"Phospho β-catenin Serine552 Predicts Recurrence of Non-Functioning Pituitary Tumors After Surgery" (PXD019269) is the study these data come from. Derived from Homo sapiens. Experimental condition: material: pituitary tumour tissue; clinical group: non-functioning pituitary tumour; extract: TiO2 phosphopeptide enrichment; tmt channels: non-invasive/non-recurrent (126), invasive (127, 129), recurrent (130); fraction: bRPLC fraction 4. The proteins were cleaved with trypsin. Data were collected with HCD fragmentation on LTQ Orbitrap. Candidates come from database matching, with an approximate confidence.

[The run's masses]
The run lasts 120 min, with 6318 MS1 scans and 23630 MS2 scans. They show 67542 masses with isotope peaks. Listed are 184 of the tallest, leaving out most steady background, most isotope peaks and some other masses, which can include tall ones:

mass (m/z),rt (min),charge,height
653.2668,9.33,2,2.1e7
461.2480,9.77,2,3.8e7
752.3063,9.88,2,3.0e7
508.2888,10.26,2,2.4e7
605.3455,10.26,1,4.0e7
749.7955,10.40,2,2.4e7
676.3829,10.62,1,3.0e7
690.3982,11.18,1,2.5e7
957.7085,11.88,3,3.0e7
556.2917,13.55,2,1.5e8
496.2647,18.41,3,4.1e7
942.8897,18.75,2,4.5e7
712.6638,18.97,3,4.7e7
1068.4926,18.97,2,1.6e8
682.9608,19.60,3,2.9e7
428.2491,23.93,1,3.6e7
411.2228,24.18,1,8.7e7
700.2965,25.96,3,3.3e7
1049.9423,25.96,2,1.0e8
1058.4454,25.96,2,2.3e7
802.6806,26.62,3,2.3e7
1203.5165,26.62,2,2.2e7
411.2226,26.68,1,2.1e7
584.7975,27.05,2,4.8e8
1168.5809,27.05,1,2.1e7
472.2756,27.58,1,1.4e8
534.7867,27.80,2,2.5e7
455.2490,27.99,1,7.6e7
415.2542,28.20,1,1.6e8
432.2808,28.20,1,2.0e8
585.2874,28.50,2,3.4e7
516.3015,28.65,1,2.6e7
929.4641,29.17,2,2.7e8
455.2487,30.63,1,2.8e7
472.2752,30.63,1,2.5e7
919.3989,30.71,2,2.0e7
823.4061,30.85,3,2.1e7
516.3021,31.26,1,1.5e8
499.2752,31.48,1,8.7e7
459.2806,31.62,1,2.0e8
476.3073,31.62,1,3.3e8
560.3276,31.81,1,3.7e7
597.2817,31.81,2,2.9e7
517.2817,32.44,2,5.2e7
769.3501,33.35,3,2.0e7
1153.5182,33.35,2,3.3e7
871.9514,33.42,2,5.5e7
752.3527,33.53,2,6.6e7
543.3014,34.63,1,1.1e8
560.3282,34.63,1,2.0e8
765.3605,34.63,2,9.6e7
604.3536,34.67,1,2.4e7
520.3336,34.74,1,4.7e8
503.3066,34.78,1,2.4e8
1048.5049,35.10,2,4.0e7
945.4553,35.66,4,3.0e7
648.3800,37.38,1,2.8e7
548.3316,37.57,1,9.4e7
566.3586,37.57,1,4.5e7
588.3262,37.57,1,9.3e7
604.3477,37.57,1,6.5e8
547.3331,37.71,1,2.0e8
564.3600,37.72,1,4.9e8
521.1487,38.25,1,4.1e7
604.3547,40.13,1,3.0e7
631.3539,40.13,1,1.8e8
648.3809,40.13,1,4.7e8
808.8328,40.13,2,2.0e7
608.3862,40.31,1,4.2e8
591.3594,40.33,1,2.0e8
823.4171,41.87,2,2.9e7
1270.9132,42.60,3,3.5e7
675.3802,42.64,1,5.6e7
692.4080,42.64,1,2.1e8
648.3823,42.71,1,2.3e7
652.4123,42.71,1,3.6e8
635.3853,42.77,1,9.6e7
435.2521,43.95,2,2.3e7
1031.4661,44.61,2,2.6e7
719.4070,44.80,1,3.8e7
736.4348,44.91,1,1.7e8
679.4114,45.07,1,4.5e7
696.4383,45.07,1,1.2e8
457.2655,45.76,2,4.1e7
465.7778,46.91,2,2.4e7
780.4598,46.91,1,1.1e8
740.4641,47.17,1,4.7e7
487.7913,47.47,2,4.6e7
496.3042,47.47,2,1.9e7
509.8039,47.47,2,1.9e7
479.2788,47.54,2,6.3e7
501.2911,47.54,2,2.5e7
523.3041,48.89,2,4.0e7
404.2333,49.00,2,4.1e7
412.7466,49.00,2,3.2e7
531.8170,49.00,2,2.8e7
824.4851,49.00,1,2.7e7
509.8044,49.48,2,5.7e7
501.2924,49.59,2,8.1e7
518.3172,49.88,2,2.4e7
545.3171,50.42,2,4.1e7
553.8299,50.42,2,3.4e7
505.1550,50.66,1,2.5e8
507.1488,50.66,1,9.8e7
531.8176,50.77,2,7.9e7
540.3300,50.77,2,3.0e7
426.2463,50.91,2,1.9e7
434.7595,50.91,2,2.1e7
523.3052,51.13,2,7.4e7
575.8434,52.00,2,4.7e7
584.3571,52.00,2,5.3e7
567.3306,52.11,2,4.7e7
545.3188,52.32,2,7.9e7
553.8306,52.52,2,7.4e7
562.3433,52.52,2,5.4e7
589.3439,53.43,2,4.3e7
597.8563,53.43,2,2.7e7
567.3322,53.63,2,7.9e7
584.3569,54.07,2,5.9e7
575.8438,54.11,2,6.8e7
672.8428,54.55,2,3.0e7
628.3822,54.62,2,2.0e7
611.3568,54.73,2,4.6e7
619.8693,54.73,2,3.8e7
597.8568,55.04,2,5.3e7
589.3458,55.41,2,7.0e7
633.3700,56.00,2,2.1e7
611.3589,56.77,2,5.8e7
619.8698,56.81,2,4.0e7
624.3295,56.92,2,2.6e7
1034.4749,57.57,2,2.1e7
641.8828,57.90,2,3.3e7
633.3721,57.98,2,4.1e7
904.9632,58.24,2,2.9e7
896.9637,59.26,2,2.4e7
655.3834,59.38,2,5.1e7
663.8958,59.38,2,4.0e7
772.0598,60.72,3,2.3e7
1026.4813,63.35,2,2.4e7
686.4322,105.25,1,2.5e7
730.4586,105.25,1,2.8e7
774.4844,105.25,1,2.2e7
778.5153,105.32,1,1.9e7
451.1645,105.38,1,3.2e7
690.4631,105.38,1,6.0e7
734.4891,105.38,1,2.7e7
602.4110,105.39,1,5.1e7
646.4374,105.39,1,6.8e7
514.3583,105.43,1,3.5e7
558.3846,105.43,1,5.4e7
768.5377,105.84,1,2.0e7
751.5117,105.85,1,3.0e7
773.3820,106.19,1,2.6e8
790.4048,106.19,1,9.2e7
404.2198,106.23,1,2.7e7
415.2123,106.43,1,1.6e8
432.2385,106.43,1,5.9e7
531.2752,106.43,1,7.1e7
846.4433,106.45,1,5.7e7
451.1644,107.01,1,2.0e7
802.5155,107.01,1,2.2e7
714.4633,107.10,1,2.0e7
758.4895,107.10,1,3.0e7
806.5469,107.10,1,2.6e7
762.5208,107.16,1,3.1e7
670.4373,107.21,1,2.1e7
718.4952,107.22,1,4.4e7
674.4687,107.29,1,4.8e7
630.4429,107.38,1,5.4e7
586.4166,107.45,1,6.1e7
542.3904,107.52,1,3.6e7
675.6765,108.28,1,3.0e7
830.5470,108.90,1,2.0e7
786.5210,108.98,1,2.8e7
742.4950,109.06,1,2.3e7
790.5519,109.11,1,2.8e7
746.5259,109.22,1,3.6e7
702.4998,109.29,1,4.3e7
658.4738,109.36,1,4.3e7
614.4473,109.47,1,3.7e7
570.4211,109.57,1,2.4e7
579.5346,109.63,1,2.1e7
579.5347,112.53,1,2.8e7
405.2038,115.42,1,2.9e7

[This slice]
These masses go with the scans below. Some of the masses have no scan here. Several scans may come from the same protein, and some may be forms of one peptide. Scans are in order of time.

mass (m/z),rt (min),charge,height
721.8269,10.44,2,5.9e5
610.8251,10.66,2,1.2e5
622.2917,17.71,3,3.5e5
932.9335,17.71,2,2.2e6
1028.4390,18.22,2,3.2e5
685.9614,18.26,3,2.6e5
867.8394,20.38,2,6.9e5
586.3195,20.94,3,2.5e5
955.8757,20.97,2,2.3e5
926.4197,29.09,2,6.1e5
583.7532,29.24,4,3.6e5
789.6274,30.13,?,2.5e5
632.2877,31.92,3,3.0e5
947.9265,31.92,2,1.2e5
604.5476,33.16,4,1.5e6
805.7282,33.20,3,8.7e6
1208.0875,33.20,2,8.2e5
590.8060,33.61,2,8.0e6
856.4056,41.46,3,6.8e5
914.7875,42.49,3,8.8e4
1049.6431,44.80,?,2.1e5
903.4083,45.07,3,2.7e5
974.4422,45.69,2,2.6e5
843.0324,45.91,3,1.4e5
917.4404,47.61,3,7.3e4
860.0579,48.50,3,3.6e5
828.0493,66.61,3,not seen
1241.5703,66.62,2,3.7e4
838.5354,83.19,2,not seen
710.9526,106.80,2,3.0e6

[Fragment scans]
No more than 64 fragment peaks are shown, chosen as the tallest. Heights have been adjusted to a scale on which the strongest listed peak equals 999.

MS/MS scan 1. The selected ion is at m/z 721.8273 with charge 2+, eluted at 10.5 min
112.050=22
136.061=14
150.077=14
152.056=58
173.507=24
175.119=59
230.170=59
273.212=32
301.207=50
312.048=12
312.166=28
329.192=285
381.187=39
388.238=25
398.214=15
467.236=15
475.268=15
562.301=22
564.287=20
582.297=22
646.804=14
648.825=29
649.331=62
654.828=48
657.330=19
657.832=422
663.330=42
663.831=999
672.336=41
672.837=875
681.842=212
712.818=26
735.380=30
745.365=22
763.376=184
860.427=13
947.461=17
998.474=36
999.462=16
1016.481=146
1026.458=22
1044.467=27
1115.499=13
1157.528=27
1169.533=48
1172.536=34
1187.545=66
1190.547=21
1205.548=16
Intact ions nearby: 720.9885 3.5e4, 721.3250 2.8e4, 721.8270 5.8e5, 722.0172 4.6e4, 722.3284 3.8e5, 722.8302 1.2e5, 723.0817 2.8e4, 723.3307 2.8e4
ID: [TMT6plex]-ASSSSNPSS[Phospho]PGR (prob. 99%)
Protein: Sister chromatid cohesion protein PDS5 homolog B (PDS5B, Q9NTI5)
Fragment assignments: 175.12 y(1)+, 230.17 whole tag, 273.21 a(1)+, 301.21 b(1)+, 312.17 y(3)-NH3+, 329.19 y(3)+, 388.24 b(2)+, 398.21 y(4)-H3PO4+, 475.27 b(3)+, 562.30 b(4)+, 582.30 y(6)-H3PO4+, 649.33 b(5)+, 672.84 prec-H3PO4++, 712.82 prec-H2O++, 735.38 a(6)+, 745.37 b(6)-H2O+, 763.38 b(6)+, 860.43 b(7)+, 947.46 b(8)+, 1016.48 b(9)-H3PO4+, 1044.47 y(11)-H3PO4+

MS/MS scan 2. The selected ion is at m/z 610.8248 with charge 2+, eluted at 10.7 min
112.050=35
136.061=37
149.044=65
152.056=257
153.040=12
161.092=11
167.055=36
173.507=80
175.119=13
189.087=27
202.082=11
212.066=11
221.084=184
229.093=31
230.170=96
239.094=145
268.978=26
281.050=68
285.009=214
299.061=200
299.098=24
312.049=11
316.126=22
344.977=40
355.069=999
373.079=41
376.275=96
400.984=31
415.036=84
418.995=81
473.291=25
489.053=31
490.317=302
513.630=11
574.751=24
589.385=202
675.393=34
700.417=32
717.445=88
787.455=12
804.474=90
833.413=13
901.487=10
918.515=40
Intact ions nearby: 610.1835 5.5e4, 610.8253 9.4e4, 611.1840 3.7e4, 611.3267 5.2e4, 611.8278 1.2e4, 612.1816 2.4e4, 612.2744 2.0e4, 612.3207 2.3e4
ID: TSNNSQVNK[TMT6plex] (prob. 99%)
Protein: Serine incorporator 1 (SERINC1, Q9NRX5)
Fragment assignments: 161.09 a(2)+, 189.09 b(2)+, 230.17 whole tag, 316.13 internal SNN, 376.28 y(1)+, 473.29 y(2)-NH3+, 490.32 y(2)+, 589.39 y(3)+, 700.42 y(4)-NH3+, 717.45 y(4)+, 787.46 y(5)-NH3+, 804.47 y(5)+, 901.49 y(6)-NH3+, 918.52 y(6)+

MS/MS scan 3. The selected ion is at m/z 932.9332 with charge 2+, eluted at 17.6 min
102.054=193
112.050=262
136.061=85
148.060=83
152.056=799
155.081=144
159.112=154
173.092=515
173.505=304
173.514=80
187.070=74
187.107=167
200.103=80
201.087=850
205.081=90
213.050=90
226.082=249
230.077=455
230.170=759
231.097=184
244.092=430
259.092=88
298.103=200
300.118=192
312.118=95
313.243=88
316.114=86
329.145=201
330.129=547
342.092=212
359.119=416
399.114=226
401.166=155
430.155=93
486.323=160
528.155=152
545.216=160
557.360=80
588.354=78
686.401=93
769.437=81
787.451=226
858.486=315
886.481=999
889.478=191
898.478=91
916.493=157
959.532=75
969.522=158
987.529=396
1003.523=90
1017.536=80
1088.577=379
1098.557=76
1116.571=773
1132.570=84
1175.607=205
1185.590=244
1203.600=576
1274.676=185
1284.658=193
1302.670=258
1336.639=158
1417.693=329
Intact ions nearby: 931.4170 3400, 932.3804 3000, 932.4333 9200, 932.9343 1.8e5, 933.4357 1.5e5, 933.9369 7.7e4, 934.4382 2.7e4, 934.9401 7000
ID: AEEAQK[TMT6plex]TESVDNEGE (prob. 99%)
Protein: High mobility group nucleosome-binding domain-containing protein 3 (HMGN3, Q15651)
Fragment assignments: 102.05 imm(E), 148.06 y(1)+, 159.11 internal SV-CO, 173.09 a(2)+, 187.07 y(2)-H2O+, 187.11 internal SV, 200.10 internal AQ, 201.09 b(2)+, 205.08 y(2)+, 226.08 internal NE-H2O, 230.08 internal DN, 230.17 whole tag, 231.10 internal TE, 244.09 internal NE, 259.09 internal EE, 312.12 b(3)-H2O+, 316.11 y(3)-H2O+, 329.15 internal EAQ, 330.13 b(3)+, 359.12 internal DNE, 401.17 b(4)+, 430.16 y(4)-H2O+, 486.32 internal QK[TMT6plex], 557.36 internal AQK[TMT6plex], 588.35 internal K[TMT6plex]TE, 686.40 internal EAQK[TMT6plex], 858.49 a(6)+, 886.48 b(6)+, 959.53 a(7)+, 969.52 b(7)-H2O+, 987.53 b(7)+, 1088.58 a(8)+, 1098.56 b(8)-H2O+, 1116.57 b(8)+, 1175.61 a(9)+, 1185.59 b(9)-H2O+, 1203.60 b(9)+, 1274.68 a(10)+, 1284.66 b(10)-H2O+, 1302.67 b(10)+, 1336.64 y(10)+, 1417.69 b(11)+

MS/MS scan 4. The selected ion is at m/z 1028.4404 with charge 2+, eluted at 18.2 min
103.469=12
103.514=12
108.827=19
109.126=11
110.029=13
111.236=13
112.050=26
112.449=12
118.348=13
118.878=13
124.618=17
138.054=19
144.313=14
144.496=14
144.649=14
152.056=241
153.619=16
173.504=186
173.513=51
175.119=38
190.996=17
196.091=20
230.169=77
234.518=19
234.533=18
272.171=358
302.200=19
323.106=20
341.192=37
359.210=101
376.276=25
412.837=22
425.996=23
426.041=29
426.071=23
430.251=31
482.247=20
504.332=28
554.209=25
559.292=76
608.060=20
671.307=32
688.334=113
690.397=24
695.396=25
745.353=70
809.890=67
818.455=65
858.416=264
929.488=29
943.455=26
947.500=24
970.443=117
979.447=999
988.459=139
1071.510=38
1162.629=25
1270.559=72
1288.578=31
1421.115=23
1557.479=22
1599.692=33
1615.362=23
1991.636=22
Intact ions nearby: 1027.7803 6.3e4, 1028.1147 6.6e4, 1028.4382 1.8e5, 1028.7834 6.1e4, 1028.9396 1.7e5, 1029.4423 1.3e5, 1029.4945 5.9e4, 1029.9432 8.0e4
ID: [TMT6plex]-EAEEGPTGASESQDS[Phospho]PR (prob. 98%)
Protein: SH3 and PX domain-containing protein 2A (SH3PXD2A, Q5TCZ1)
Fragment assignments: 175.12 y(1)+, 230.17 whole tag, 272.17 y(2)+, 341.19 y(3)-H3PO4+, 359.21 b(1)+, 430.25 b(2)+, 559.29 b(3)+, 671.31 y(6)-H3PO4+, 688.33 b(4)+, 745.35 b(5)+, 943.46 b(7)+, 979.45 prec-H3PO4++, 1071.51 b(9)+, 1270.56 y(13)-H3PO4+, 1599.69 b(14)-H2O+

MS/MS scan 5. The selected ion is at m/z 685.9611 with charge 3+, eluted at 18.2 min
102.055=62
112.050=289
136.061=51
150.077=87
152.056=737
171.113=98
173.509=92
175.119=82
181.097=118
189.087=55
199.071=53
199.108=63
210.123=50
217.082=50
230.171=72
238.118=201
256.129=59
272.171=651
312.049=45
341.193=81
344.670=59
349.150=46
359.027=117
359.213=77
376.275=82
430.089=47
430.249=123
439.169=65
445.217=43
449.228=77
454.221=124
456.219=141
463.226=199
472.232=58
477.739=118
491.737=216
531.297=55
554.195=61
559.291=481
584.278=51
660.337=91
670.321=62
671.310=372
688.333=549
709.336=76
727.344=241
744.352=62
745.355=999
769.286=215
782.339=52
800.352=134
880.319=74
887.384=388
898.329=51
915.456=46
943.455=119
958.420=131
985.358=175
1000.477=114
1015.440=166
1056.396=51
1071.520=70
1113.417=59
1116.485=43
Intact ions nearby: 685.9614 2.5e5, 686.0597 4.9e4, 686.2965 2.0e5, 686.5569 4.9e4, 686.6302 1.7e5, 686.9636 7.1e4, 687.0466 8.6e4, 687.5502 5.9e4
Same neutral mass as scan 4, in a different charge state and at about the same time. The peaks in common include that scan's b(2)+, b(3)+, b(4)+, b(5)+, b(7)+, b(9)+, y(1)+ and y(2)+.
ID: [TMT6plex]-EAEEGPTGASESQDS[Phospho]PR (prob. 99%)
Protein: SH3 and PX domain-containing protein 2A (SH3PXD2A, Q5TCZ1)
Fragment assignments: 102.06 imm(E), 171.11 internal PT-CO, 175.12 y(1)+, 181.10 internal PT-H2O, 189.09 internal SE-CO, 199.07 internal SE-H2O, 199.11 internal PT, 217.08 internal SE, 230.17 whole tag, 238.12 internal GPT-H2O, 256.13 internal GPT, 272.17 y(2)+, 341.19 y(3)-H3PO4+, 359.21 b(1)+, 430.25 b(2)+, 439.17 y(3)+, 456.22 y(4)-H3PO4+, 531.30 a(3)+, 554.20 y(4)+, 559.29 b(3)+, 584.28 y(5)-H3PO4+, 660.34 a(4)+, 670.32 b(4)-H2O+, 671.31 y(6)-H3PO4+, 688.33 b(4)+, 727.34 b(5)-H2O+, 745.36 b(5)+, 769.29 y(6)+, 800.35 y(7)-H3PO4+, 880.32 y(7)-H2O+, 887.38 y(8)-H3PO4+, 898.33 y(7)+, 915.46 a(7)+, 943.46 b(7)+, 958.42 y(9)-H3PO4+, 985.36 y(8)+, 1000.48 b(8)+, 1015.44 y(10)-H3PO4+, 1056.40 y(9)+, 1071.52 b(9)+, 1113.42 y(10)+, 1116.49 y(11)-H3PO4+

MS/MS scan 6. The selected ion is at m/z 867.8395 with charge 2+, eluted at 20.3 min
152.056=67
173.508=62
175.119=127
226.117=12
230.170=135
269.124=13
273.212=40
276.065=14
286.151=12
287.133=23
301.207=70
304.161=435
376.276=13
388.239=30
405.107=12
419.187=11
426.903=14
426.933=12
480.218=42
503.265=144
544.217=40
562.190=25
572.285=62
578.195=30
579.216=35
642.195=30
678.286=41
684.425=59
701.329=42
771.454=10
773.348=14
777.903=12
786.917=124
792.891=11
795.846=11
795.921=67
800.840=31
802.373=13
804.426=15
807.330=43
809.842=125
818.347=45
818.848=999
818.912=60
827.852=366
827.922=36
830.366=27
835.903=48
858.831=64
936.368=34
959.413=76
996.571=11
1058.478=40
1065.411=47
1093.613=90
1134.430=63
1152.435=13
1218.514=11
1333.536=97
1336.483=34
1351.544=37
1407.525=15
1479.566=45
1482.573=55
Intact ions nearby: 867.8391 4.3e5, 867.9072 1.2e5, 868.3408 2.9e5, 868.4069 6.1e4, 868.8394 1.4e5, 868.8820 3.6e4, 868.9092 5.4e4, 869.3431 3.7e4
ID: [TMT6plex]-ASDS[Phospho]EEEVC[Carbamidomethyl]DER (prob. 99%)
Protein: Presenilin-2 (PSEN2, P49810)
Fragment assignments: 175.12 y(1)+, 230.17 whole tag, 273.21 a(1)+, 276.07 internal C[Carbamidomethyl]D, 286.15 y(2)-H2O+, 287.13 y(2)-NH3+, 301.21 b(1)+, 304.16 y(2)+, 388.24 b(2)+, 405.11 internal C[Carbamidomethyl]DE, 419.19 y(3)+, 503.27 b(3)+, 562.19 y(4)-NH3+, 572.29 b(4)-H3PO4+, 579.22 y(4)+, 678.29 y(5)+, 701.33 b(5)-H3PO4+, 807.33 y(6)+, 818.85 prec-H3PO4++, 830.37 b(6)-H3PO4+, 858.83 prec-H2O++, 936.37 y(7)+, 959.41 b(7)-H3PO4+, 1058.48 b(8)-H3PO4+, 1065.41 y(8)+, 1134.43 y(9)-H3PO4+, 1218.51 b(9)-H3PO4+, 1333.54 b(10)-H3PO4+, 1336.48 y(11)-H3PO4+

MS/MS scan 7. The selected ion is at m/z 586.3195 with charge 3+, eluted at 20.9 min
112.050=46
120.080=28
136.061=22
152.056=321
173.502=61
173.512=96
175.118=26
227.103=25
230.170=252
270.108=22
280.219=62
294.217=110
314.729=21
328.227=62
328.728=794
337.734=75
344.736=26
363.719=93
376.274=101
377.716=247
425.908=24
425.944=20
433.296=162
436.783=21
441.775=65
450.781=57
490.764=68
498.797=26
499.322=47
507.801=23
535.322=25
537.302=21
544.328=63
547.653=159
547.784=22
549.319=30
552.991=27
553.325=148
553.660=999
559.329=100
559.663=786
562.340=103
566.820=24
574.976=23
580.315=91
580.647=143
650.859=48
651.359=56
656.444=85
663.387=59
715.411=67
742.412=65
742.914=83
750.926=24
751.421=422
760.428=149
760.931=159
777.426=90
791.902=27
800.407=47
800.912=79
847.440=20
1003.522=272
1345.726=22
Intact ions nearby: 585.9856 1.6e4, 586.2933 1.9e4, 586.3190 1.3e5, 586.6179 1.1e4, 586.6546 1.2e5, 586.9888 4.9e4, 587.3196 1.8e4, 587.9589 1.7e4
ID: [TMT6plex]-K[TMT6plex]S[Phospho]PENTEGK[TMT6plex] (prob. 99%)
Protein: High mobility group nucleosome-binding domain-containing protein 3 (HMGN3, Q15651)
Fragment assignments: 227.10 internal PE, 230.17 whole tag, 294.22 b(1)++, 328.73 b(2)-H3PO4++, 376.27 y(1)+, 377.72 b(2)++, 433.30 y(2)+, 441.78 b(4)-H3PO4++, 490.76 b(4)++, 498.80 b(5)-H3PO4++, 544.33 y(3)-H2O+, 547.78 b(5)++, 549.32 b(6)-H3PO4++, 553.66 prec-H3PO4+++, 562.34 y(3)+, 580.32 prec-H2O+++, 580.65 prec-NH3+++, 656.44 b(2)-H3PO4+, 663.39 y(4)+, 777.43 y(5)+, 1003.52 y(7)+

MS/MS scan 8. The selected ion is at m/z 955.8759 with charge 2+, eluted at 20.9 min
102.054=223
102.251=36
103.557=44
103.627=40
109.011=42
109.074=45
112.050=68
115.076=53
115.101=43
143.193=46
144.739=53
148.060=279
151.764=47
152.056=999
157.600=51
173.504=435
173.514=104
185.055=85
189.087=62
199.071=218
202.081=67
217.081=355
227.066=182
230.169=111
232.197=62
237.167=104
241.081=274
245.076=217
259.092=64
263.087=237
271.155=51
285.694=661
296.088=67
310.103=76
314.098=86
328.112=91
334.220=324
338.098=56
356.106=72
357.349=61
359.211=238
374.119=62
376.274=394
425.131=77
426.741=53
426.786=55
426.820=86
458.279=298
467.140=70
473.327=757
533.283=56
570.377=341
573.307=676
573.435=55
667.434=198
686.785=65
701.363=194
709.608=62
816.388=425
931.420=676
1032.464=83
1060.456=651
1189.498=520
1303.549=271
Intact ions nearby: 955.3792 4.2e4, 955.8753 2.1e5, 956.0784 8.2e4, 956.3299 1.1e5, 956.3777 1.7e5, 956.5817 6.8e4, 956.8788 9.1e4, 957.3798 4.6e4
ID: [TMT6plex]-EVDQDDEENSEEDE (prob. 99%)
Protein: Serine/threonine-protein kinase 4 (STK4, Q13043)
Fragment assignments: 102.05 imm(E), 148.06 y(1)+, 230.17 whole tag, 245.08 y(2)-H2O+, 263.09 y(2)+, 359.21 b(1)+, 374.12 y(3)-H2O+, 458.28 b(2)+, 573.31 b(3)+, 701.36 b(4)+, 816.39 b(5)+, 931.42 b(6)+, 1032.46 a(7)+, 1060.46 b(7)+, 1189.50 b(8)+, 1303.55 b(9)+

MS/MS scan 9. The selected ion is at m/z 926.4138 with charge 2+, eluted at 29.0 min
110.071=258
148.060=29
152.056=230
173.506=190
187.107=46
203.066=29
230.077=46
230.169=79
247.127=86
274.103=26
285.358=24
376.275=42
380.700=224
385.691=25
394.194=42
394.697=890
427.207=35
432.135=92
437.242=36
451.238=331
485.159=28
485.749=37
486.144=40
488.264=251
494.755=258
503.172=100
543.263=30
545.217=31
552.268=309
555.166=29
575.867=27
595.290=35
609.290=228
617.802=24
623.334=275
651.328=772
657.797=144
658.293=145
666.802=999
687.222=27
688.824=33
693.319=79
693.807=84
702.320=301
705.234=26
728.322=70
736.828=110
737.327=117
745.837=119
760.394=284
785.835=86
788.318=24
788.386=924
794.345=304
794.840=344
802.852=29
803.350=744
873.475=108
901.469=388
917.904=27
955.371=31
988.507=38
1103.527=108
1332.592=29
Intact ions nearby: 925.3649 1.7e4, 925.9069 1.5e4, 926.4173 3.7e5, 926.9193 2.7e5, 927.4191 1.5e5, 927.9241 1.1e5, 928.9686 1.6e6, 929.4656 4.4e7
ID: [TMT6plex]-GSNYHLSDNDASDVE (prob. 99%)
Protein: Proton myo-inositol cotransporter (SLC2A13, Q96QE2)
Fragment assignments: 110.07 imm(H), 148.06 y(1)+, 203.07 internal SD, 230.08 internal DN, 230.17 whole tag, 247.13 y(2)+, 274.10 internal DAS, 432.14 internal SDND, 485.75 b(7)-H2O++, 488.26 b(3)+, 494.76 b(7)++, 543.26 b(8)-H2O++, 552.27 b(8)++, 609.29 b(9)++, 623.33 a(4)+, 651.33 b(4)+, 657.80 b(10)-H2O++, 658.29 b(10)-NH3++, 666.80 b(10)++, 693.32 b(11)-H2O++, 693.81 b(11)-NH3++, 702.32 b(11)++, 736.83 b(12)-H2O++, 737.33 b(12)-NH3++, 745.84 b(12)++, 760.39 a(5)+, 788.39 b(5)+, 794.35 b(13)-H2O++, 794.84 b(13)-NH3++, 803.35 b(13)++, 873.48 a(6)+, 901.47 b(6)+, 917.90 prec-NH3++, 988.51 b(7)+, 1103.53 b(8)+, 1332.59 b(10)+

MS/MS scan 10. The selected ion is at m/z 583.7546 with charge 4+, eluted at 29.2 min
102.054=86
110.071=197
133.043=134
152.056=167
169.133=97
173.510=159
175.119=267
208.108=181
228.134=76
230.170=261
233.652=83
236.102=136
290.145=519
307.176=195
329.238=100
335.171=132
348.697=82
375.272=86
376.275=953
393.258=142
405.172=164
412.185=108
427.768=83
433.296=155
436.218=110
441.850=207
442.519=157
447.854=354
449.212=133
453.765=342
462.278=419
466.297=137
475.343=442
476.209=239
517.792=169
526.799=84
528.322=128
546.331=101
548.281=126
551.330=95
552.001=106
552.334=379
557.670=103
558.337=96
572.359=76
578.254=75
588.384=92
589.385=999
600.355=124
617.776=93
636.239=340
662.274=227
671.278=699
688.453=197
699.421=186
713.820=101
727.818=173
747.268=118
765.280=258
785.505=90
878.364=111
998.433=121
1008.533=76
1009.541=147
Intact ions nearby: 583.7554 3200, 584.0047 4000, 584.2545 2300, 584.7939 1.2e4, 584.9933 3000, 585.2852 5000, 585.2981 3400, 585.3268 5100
ID: [TMT6plex]-VHTEC[Carbamidomethyl]C[Carbamidomethyl]H[Oxidation]GDLLEC[Carbamidomethyl]ADDR (prob. 70%)
Protein: Albumin (ALB, P02768), if the peptide is right
Fragment assignments: 102.05 imm(E), 110.07 imm(H), 133.04 imm(C(cam)), 175.12 y(1)+, 230.17 whole tag, 233.65 b(2)++, 290.15 y(2)+, 329.24 b(1)+, 348.70 b(4)++, 405.17 y(3)+, 447.85 b(9)+++, 466.30 b(2)+, 476.21 y(4)+, 636.24 y(5)+, 662.27 b(9)-H2O++, 671.28 b(9)++, 727.82 b(10)++, 747.27 y(6)-H2O+, 765.28 y(6)+, 878.36 y(7)+, 998.43 b(6)-H2O+

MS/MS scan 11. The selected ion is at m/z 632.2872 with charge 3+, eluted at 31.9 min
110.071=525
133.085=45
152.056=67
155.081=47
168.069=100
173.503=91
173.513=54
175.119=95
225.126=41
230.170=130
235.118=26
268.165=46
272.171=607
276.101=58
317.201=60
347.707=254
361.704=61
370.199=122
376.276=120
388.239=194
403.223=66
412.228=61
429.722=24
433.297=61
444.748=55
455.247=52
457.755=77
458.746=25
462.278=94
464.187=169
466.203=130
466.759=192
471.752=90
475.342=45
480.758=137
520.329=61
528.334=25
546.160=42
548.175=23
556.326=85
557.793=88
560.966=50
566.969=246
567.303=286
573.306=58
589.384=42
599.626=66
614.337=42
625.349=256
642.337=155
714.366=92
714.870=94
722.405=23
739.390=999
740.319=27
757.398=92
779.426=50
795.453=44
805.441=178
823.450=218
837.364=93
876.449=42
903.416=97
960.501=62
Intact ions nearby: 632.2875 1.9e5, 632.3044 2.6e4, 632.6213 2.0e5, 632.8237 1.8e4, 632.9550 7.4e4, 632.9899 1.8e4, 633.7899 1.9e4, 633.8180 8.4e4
ID: [TMT6plex]-SAPAS[Phospho]PTHPGLMS[Phospho]PR (prob. 99%)
Protein: Forkhead box protein K1 (FOXK1, P85037)
Fragment assignments: 110.07 imm(H), 155.08 internal PG, 175.12 y(1)+, 230.17 whole tag, 235.12 internal HP, 268.17 internal PGL, 272.17 y(2)+, 317.20 b(1)+, 370.20 y(7)-H3PO4++, 388.24 b(2)+, 480.76 b(8)-H3PO4++, 528.33 a(4)+, 556.33 b(4)+, 557.79 b(10)-H3PO4++, 599.63 prec-H3PO4+++, 614.34 b(11)-H3PO4++, 625.35 b(5)-H3PO4+, 642.34 y(6)-H3PO4+, 722.41 b(6)-H3PO4+, 739.39 y(7)-H3PO4+, 740.32 y(6)+, 823.45 b(7)-H3PO4+, 837.36 y(7)+, 876.45 y(8)-H3PO4+, 903.42 b(7)-H2O+, 960.50 b(8)-H3PO4+

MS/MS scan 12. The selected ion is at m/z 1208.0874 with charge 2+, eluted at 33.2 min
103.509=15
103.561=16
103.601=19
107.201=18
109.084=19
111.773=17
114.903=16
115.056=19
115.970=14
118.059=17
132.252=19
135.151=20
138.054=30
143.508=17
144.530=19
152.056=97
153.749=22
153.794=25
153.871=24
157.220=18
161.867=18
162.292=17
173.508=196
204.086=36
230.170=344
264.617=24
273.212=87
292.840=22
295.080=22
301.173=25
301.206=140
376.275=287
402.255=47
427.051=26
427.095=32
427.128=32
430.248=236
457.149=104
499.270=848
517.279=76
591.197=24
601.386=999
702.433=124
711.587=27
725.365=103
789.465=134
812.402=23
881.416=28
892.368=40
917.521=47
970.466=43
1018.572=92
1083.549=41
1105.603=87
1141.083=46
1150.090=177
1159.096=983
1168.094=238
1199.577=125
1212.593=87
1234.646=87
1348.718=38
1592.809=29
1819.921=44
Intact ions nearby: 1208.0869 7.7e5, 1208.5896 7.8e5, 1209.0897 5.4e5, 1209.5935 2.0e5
ID: [TMT6plex]-AES[Phospho]PESSAIESTQSTPQK[TMT6plex] (prob. 98%)
Protein: Sister chromatid cohesion protein PDS5 homolog B (PDS5B, Q9NTI5)
Fragment assignments: 230.17 whole tag, 273.21 a(1)+, 301.21 b(1)+, 376.28 y(1)+, 402.26 a(2)+, 430.25 b(2)+, 499.27 b(3)-H3PO4+, 601.39 y(3)+, 702.43 y(4)+, 725.37 b(5)-H3PO4+, 789.47 y(5)+, 812.40 b(6)-H3PO4+, 892.37 b(6)-H2O+, 917.52 y(6)+, 970.47 b(8)-H3PO4+, 1018.57 y(7)+, 1083.55 b(9)-H3PO4+, 1105.60 y(8)+, 1159.10 prec-H3PO4++, 1199.58 prec-NH3++, 1212.59 b(10)-H3PO4+, 1234.65 y(9)+

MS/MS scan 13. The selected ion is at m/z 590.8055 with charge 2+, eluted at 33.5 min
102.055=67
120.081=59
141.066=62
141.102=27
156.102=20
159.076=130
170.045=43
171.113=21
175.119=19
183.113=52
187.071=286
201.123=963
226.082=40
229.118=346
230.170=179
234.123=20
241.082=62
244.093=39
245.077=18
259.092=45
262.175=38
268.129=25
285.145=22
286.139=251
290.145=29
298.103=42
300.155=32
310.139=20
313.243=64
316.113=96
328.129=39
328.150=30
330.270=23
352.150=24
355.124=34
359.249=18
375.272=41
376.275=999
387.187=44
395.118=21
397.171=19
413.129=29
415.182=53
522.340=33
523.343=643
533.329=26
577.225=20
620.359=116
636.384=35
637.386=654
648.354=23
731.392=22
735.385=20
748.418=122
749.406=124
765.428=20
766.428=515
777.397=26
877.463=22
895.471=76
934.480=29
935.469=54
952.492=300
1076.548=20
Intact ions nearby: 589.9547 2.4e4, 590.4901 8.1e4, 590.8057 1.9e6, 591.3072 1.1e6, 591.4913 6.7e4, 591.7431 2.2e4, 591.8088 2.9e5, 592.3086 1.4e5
ID: DLGEENFK[TMT6plex] (prob. 99%)
Protein: Albumin (ALB, P02768)
Fragment assignments: 102.06 imm(E), 120.08 imm(F), 159.08 internal GE-CO, 171.11 internal LG, 187.07 internal GE, 201.12 a(2)+, 226.08 internal EN-H2O, 229.12 b(2)+, 230.17 whole tag, 241.08 internal EE-H2O, 244.09 internal EN, 259.09 internal EE, 268.13 b(3)-H2O+, 286.14 b(3)+, 298.10 internal GEE-H2O, 300.16 internal LGE, 316.11 internal GEE, 359.25 y(1)-NH3+, 376.28 y(1)+, 387.19 a(4)+, 397.17 b(4)-H2O+, 415.18 b(4)+, 523.34 y(2)+, 620.36 y(3)-NH3+, 637.39 y(3)+, 748.42 y(4)-H2O+, 749.41 y(4)-NH3+, 766.43 y(4)+, 877.46 y(5)-H2O+, 895.47 y(5)+, 934.48 y(6)-H2O+, 935.47 y(6)-NH3+, 952.49 y(6)+

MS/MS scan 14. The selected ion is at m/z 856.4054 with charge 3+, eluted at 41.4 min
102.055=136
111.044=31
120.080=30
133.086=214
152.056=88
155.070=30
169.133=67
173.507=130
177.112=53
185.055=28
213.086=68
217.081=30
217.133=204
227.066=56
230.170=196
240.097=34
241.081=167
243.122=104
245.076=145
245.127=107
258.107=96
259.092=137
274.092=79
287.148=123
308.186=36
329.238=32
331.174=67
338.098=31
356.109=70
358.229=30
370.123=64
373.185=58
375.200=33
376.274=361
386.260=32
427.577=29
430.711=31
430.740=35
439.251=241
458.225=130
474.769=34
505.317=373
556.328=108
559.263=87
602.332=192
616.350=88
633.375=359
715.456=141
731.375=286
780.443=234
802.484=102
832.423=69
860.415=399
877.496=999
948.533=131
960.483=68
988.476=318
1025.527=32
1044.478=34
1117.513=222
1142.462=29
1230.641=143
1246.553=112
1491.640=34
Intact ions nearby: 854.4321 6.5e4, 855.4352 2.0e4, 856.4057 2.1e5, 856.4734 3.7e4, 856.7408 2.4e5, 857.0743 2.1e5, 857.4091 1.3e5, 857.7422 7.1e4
ID: [TMT6plex]-VGSEEEQEEEDEAPFQEK[TMT6plex] (prob. 99%)
Protein: Nuclear ubiquitous casein and cyclin-dependent kinase substrate 1 (NUCKS1, Q9H1E3)
Fragment assignments: 102.06 imm(E), 120.08 imm(F), 217.08 internal SE, 217.13 internal PF-CO, 227.07 internal ED-H2O, 230.17 whole tag, 240.10 internal EQ-H2O, 241.08 internal EE-H2O, 245.08 internal ED, 245.13 internal PF, 258.11 internal EQ, 259.09 internal EE, 308.19 y(3)-H2O++, 329.24 b(1)+, 373.19 internal PFQ, 376.27 y(1)+, 386.26 b(2)+, 430.74 y(5)-NH3++, 439.25 y(5)++, 474.77 y(6)++, 505.32 y(2)+, 602.33 b(4)+, 616.35 y(3)-NH3+, 633.38 y(3)+, 731.38 b(5)+, 780.44 y(4)+, 832.42 a(6)+, 860.42 b(6)+, 877.50 y(5)+, 948.53 y(6)+, 960.48 a(7)+, 988.48 b(7)+, 1117.51 b(8)+, 1246.55 b(9)+

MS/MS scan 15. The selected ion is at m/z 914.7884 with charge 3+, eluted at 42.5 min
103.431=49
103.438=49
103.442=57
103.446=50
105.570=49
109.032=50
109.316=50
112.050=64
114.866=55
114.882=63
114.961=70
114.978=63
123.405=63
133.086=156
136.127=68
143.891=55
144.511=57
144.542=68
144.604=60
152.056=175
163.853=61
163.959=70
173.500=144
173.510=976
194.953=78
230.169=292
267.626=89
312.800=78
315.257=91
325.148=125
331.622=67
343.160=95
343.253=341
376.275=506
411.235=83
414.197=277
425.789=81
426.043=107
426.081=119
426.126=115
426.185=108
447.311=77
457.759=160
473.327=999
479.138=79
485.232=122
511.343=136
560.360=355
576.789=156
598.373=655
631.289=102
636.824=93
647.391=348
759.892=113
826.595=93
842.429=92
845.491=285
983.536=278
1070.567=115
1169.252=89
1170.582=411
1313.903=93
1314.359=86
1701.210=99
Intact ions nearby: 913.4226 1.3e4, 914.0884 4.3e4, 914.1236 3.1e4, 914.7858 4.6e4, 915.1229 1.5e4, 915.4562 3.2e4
ID: [TMT6plex]-LPASPSGSEDLSSVSSS[Phospho]PTSSPK[TMT6plex] (prob. 60%); [TMT6plex]-LPASPS[Phospho]GSEDLSSVSSSPTSSPK[TMT6plex] (prob. 5%); [TMT6plex]-LPASPSGSEDLSSVS[Phospho]SSPTSSPK[TMT6plex] (prob. 5%); [TMT6plex]-LPASPSGSEDLSSVSS[Phospho]SPTSSPK[TMT6plex] (prob. 5%)
Protein: KAT8 regulatory NSL complex subunit 3 (KANSL3, Q9P2N6), if the peptide is right
Fragment assignments, taking the likeliest candidate: 230.17 whole tag, 315.26 a(1)+, 343.16 internal ASPS, 343.25 b(1)+, 376.28 y(1)+, 457.76 y(7)-H3PO4++, 473.33 y(2)+, 511.34 b(3)+, 560.36 y(3)+, 598.37 b(4)+, 647.39 y(4)+, 845.49 y(6)+, 1170.58 b(10)+

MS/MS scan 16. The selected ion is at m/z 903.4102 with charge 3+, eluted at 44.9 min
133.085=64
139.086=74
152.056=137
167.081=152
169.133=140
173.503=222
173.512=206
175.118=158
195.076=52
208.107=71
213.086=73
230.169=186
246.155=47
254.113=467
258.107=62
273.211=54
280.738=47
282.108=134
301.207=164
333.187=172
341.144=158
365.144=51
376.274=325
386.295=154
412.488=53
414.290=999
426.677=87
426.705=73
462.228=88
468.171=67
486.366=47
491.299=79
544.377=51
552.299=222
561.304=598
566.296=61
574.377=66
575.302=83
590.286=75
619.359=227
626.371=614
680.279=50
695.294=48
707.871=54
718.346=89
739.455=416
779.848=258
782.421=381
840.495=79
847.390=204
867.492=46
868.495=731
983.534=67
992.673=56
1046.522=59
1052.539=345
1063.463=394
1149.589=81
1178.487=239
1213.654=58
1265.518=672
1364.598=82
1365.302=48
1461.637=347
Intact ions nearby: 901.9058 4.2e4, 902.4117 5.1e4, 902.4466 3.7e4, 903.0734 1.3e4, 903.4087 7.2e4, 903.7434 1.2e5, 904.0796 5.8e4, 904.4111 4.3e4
ID: [TMT6plex]-AIPDLEDS[Phospho]PPVSDSEEQQESAR (prob. 99%)
Protein: Death-inducer obliterator 1 (DIDO1, Q9BTC0)
Fragment assignments: 175.12 y(1)+, 213.09 internal PD, 230.17 whole tag, 246.16 y(2)+, 258.11 internal EQ, 273.21 a(1)+, 301.21 b(1)+, 333.19 y(3)+, 386.30 a(2)+, 414.29 b(2)+, 462.23 y(4)+, 590.29 y(5)+, 626.37 b(4)+, 718.35 y(6)+, 739.46 b(5)+, 779.85 y(14)++, 840.50 a(6)+, 847.39 y(7)+, 868.50 b(6)+, 1052.54 b(8)-H3PO4+, 1063.46 y(9)+, 1149.59 b(9)-H3PO4+, 1178.49 y(10)+, 1265.52 y(11)+, 1364.60 y(12)+, 1461.64 y(13)+

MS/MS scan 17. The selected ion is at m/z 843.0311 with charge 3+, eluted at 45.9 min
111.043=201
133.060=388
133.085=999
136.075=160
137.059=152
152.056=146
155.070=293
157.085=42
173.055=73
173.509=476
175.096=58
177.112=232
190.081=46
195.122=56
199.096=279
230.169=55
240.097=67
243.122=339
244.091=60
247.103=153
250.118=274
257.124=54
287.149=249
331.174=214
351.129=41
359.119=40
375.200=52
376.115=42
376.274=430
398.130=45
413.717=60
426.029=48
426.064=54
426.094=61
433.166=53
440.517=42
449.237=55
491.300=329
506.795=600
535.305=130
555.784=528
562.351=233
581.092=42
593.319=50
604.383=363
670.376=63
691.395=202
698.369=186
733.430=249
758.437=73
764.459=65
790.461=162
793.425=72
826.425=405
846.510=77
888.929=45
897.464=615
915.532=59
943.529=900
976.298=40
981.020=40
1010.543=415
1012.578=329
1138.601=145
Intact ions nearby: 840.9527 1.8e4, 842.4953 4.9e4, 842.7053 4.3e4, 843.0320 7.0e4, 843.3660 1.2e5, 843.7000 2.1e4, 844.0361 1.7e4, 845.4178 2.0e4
ID: [TMT6plex]-FTGYQAIQQQS[Phospho]SSETEGEGGN (prob. 30%); [TMT6plex]-FTGYQAIQQQSS[Phospho]SETEGEGGN (prob. 25%); [TMT6plex]-FTGYQAIQQQSSS[Phospho]ETEGEGGN (prob. 25%); [TMT6plex]-FTGYQAIQQQSSSET[Phospho]EGEGGN (prob. 15%)
Protein: Hepatoma-derived growth factor-related protein 3 (HDGFL3, Q9Y3E1)
Fragment assignments, taking the likeliest candidate: 133.06 y(1)+, 136.08 imm(Y), 173.06 y(2)-NH3+, 190.08 y(2)+, 230.17 whole tag, 244.09 internal GEG, 247.10 y(3)+, 359.12 y(4)-NH3+, 433.17 y(5)+, 535.31 b(3)+, 670.38 a(4)+, 698.37 b(4)+, 826.43 b(5)+, 897.46 b(6)+, 1010.54 b(7)+, 1138.60 b(8)+

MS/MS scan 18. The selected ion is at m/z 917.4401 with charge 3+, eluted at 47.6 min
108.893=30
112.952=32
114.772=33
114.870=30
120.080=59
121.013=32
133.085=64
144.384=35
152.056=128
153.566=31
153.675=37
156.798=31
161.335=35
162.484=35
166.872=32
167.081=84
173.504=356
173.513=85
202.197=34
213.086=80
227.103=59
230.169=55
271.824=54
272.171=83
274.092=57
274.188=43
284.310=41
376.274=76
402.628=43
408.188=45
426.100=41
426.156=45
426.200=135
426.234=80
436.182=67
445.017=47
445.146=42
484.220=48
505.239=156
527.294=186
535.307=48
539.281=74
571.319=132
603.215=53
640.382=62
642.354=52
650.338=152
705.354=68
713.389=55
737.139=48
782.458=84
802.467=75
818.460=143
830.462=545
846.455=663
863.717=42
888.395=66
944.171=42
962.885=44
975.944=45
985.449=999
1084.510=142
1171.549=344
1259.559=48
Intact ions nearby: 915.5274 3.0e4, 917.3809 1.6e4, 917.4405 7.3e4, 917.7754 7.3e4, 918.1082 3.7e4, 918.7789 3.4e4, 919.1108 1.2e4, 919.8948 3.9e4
ID: [TMT6plex]-SM[Oxidation]VSPVPS[Phospho]PTGTISVPNSC[Carbamidomethyl]PASPR (prob. 80%); [TMT6plex]-SM[Oxidation]VSPVPSPTGT[Phospho]ISVPNSC[Carbamidomethyl]PASPR (prob. 5%)
Protein: Forkhead box protein K1 (FOXK1, P85037)
Fragment assignments, taking the likeliest candidate: 230.17 whole tag, 272.17 y(2)+, 484.22 y(9)-H2O++, 527.29 y(5)+, 535.31 a(3)+, 650.34 b(4)+, 782.46 b(6)-CH4SO+, 818.46 a(6)+, 846.46 b(6)+, 888.40 y(8)+, 985.45 y(9)+, 1084.51 y(10)+, 1171.55 y(11)+

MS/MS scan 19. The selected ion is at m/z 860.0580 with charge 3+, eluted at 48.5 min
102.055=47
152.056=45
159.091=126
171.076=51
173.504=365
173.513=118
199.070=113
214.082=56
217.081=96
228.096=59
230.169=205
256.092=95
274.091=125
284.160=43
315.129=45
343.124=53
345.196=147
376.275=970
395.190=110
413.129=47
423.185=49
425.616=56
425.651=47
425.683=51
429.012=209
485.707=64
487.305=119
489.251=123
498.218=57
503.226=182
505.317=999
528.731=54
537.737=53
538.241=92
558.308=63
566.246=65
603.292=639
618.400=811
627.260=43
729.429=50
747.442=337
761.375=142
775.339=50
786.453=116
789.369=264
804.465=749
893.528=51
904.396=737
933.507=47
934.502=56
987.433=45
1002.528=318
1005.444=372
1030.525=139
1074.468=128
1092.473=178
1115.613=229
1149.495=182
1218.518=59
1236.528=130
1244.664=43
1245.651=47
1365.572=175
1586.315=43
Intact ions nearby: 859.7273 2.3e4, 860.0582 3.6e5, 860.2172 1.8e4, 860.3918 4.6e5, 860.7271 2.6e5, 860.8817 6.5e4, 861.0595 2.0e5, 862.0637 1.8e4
ID: [TMT6plex]-DSGNWDTSGSELS[Phospho]EGELEK[TMT6plex] (prob. 99%)
Protein: Pre-mRNA-processing factor 40 homolog A (PRPF40A, O75400)
Fragment assignments: 102.06 imm(E), 159.09 imm(W), 199.07 internal DT-H2O, 217.08 internal DT, 230.17 whole tag, 345.20 b(1)+, 376.28 y(1)+, 487.31 y(2)-H2O+, 489.25 b(3)+, 505.32 y(2)+, 558.31 y(8)-H3PO4++, 603.29 b(4)+, 618.40 y(3)+, 729.43 y(4)-H2O+, 747.44 y(4)+, 761.38 a(5)+, 786.45 y(5)-H2O+, 789.37 b(5)+, 804.47 y(5)+, 904.40 b(6)+, 933.51 y(6)+, 987.43 b(7)-H2O+, 1002.53 y(7)-H3PO4+, 1005.44 b(7)+, 1074.47 b(8)-H2O+, 1092.47 b(8)+, 1115.61 y(8)-H3PO4+, 1149.50 b(9)+, 1218.52 b(10)-H2O+, 1236.53 b(10)+, 1244.66 y(9)-H3PO4+, 1365.57 b(11)+

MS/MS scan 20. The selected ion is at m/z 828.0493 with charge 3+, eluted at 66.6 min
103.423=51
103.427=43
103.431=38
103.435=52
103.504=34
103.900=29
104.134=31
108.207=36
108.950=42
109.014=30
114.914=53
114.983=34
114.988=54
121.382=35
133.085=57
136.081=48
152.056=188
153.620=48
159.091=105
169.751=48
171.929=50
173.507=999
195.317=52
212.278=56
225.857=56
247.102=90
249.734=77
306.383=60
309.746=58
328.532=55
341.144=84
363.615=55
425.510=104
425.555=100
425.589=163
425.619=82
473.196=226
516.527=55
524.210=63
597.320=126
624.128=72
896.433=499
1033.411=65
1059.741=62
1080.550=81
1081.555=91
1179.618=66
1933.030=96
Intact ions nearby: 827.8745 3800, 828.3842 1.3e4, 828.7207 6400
ID: [TMT6plex]-GFYPSDIAVEWESNGQPENN (prob. 90%)
Protein: Immunoglobulin gamma-1 heavy chain (P0DOX5) (or a close relative)
Fragment assignments: 159.09 imm(W), 247.10 y(2)+, 341.14 internal PEN, 473.20 y(4)+, 597.32 b(3)+, 896.43 b(6)+, 1080.55 b(8)+, 1081.56 b(8)+ isotope, 1179.62 b(9)+

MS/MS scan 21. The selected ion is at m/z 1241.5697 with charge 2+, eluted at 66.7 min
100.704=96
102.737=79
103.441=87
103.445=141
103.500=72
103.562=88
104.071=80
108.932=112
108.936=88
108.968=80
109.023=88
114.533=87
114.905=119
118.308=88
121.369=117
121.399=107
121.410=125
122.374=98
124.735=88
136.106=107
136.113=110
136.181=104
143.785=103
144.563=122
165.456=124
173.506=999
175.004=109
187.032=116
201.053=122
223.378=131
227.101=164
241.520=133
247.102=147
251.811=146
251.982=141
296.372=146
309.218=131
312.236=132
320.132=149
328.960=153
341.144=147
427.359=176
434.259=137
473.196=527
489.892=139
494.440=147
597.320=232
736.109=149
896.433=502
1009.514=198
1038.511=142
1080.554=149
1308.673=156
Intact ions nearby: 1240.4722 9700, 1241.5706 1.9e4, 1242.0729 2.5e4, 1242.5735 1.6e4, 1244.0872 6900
The same neutral mass as scan 20, at another charge and at about the same time. The peaks in common include scan 20's b(3)+, b(6)+, b(8)+, y(2)+ and y(4)+.
ID: [TMT6plex]-GFYPSDIAVEWESNGQPENN (prob. 90%)
Protein: Immunoglobulin gamma-1 heavy chain (P0DOX5) (or a close relative)
Fragment assignments: 247.10 y(2)+, 341.14 internal PEN, 434.26 b(2)+, 473.20 y(4)+, 597.32 b(3)+, 896.43 b(6)+, 1009.51 b(7)+, 1080.55 b(8)+, 1308.67 b(10)+

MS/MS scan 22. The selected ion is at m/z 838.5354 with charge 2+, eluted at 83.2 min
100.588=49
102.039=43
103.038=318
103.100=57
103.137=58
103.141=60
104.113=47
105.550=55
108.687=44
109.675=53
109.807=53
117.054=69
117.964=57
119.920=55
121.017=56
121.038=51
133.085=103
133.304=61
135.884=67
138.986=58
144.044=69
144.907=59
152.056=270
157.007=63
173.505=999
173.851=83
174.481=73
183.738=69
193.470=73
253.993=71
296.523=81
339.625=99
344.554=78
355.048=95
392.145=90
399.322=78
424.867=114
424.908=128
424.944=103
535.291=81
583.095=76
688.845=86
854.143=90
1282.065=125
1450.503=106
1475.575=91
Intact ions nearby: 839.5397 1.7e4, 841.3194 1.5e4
ID: no reliable match

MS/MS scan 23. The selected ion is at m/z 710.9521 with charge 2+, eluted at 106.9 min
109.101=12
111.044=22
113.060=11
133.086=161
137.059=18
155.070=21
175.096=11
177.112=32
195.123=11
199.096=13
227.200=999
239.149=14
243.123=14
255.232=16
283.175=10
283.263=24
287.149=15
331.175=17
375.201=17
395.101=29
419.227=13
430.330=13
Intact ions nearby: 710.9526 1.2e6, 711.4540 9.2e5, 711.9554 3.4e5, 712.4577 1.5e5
ID: no reliable match

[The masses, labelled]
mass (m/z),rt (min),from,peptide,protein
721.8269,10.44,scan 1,[TMT6plex]-ASSSSNPSS[Phospho]PGR,PDS5B
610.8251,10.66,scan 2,TSNNSQVNK[TMT6plex],SERINC1
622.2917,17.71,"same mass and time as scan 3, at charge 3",AEEAQK[TMT6plex]TESVDNEGE,HMGN3
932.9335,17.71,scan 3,AEEAQK[TMT6plex]TESVDNEGE,HMGN3
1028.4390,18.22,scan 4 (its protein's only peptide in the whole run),[TMT6plex]-EAEEGPTGASESQDS[Phospho]PR,SH3PXD2A (rests on one peptide)
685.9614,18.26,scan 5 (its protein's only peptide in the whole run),[TMT6plex]-EAEEGPTGASESQDS[Phospho]PR,SH3PXD2A (rests on one peptide)
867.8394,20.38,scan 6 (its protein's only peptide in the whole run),[TMT6plex]-ASDS[Phospho]EEEVC[Carbamidomethyl]DER,PSEN2 (rests on one peptide)
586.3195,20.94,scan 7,[TMT6plex]-K[TMT6plex]S[Phospho]PENTEGK[TMT6plex],HMGN3
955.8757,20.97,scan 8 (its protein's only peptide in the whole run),[TMT6plex]-EVDQDDEENSEEDE,STK4 (rests on one peptide)
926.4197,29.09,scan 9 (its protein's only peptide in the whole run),[TMT6plex]-GSNYHLSDNDASDVE,SLC2A13 (rests on one peptide)
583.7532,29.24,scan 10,[TMT6plex]-VHTEC[Carbamidomethyl]C[Carbamidomethyl]H[Oxidation]GDLLEC[Carbamidomethyl]ADDR (uncertain),"ALB, if the peptide is right"
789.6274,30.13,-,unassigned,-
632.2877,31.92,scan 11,[TMT6plex]-SAPAS[Phospho]PTHPGLMS[Phospho]PR,FOXK1
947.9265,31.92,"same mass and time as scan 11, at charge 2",[TMT6plex]-SAPAS[Phospho]PTHPGLMS[Phospho]PR,FOXK1
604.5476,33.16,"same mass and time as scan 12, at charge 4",[TMT6plex]-AES[Phospho]PESSAIESTQSTPQK[TMT6plex],PDS5B
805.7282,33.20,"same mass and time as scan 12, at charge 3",[TMT6plex]-AES[Phospho]PESSAIESTQSTPQK[TMT6plex],PDS5B
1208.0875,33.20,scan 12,[TMT6plex]-AES[Phospho]PESSAIESTQSTPQK[TMT6plex],PDS5B
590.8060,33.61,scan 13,DLGEENFK[TMT6plex],ALB
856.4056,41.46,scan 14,[TMT6plex]-VGSEEEQEEEDEAPFQEK[TMT6plex],NUCKS1
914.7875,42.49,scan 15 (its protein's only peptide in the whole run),[TMT6plex]-LPASPSGSEDLSSVSSS[Phospho]PTSSPK[TMT6plex] (uncertain),"KANSL3, if the peptide is right (rests on one peptide)"
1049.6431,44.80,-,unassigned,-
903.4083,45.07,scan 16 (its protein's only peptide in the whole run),[TMT6plex]-AIPDLEDS[Phospho]PPVSDSEEQQESAR,DIDO1 (rests on one peptide)
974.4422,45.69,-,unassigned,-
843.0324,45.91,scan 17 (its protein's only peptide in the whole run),[TMT6plex]-FTGYQAIQQQS[Phospho]SSETEGEGGN (site uncertain),HDGFL3 (rests on one peptide)
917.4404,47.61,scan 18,[TMT6plex]-SM[Oxidation]VSPVPS[Phospho]PTGTISVPNSC[Carbamidomethyl]PASPR (site uncertain),FOXK1
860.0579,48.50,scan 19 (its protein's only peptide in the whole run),[TMT6plex]-DSGNWDTSGSELS[Phospho]EGELEK[TMT6plex],PRPF40A (rests on one peptide)
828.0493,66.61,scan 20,[TMT6plex]-GFYPSDIAVEWESNGQPENN,Immunoglobulin gamma-1 heavy chain (P0DOX5) (or a close relative)
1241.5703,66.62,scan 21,[TMT6plex]-GFYPSDIAVEWESNGQPENN,Immunoglobulin gamma-1 heavy chain (P0DOX5) (or a close relative)
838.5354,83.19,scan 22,unassigned,-
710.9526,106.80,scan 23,"likely an ethoxylated polymer, one of a series with steps of C2H4O",-

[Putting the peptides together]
- Scans 1 and 12: 2 peptides of Sister chromatid cohesion protein PDS5 homolog B (PDS5B, Q9NTI5). These scans cover residues 1158-1169 and 1356-1373 of its 1447 residues.
- Scans 3 and 7: 2 peptides of High mobility group nucleosome-binding domain-containing protein 3 (HMGN3, Q15651). These scans cover residues 5-13 and 85-99 of its 99 residues.
- Scans 11 and 18: 2 peptides of Forkhead box protein K1 (FOXK1, P85037). These scans cover residues 236-259 and 416-430 of its 733 residues.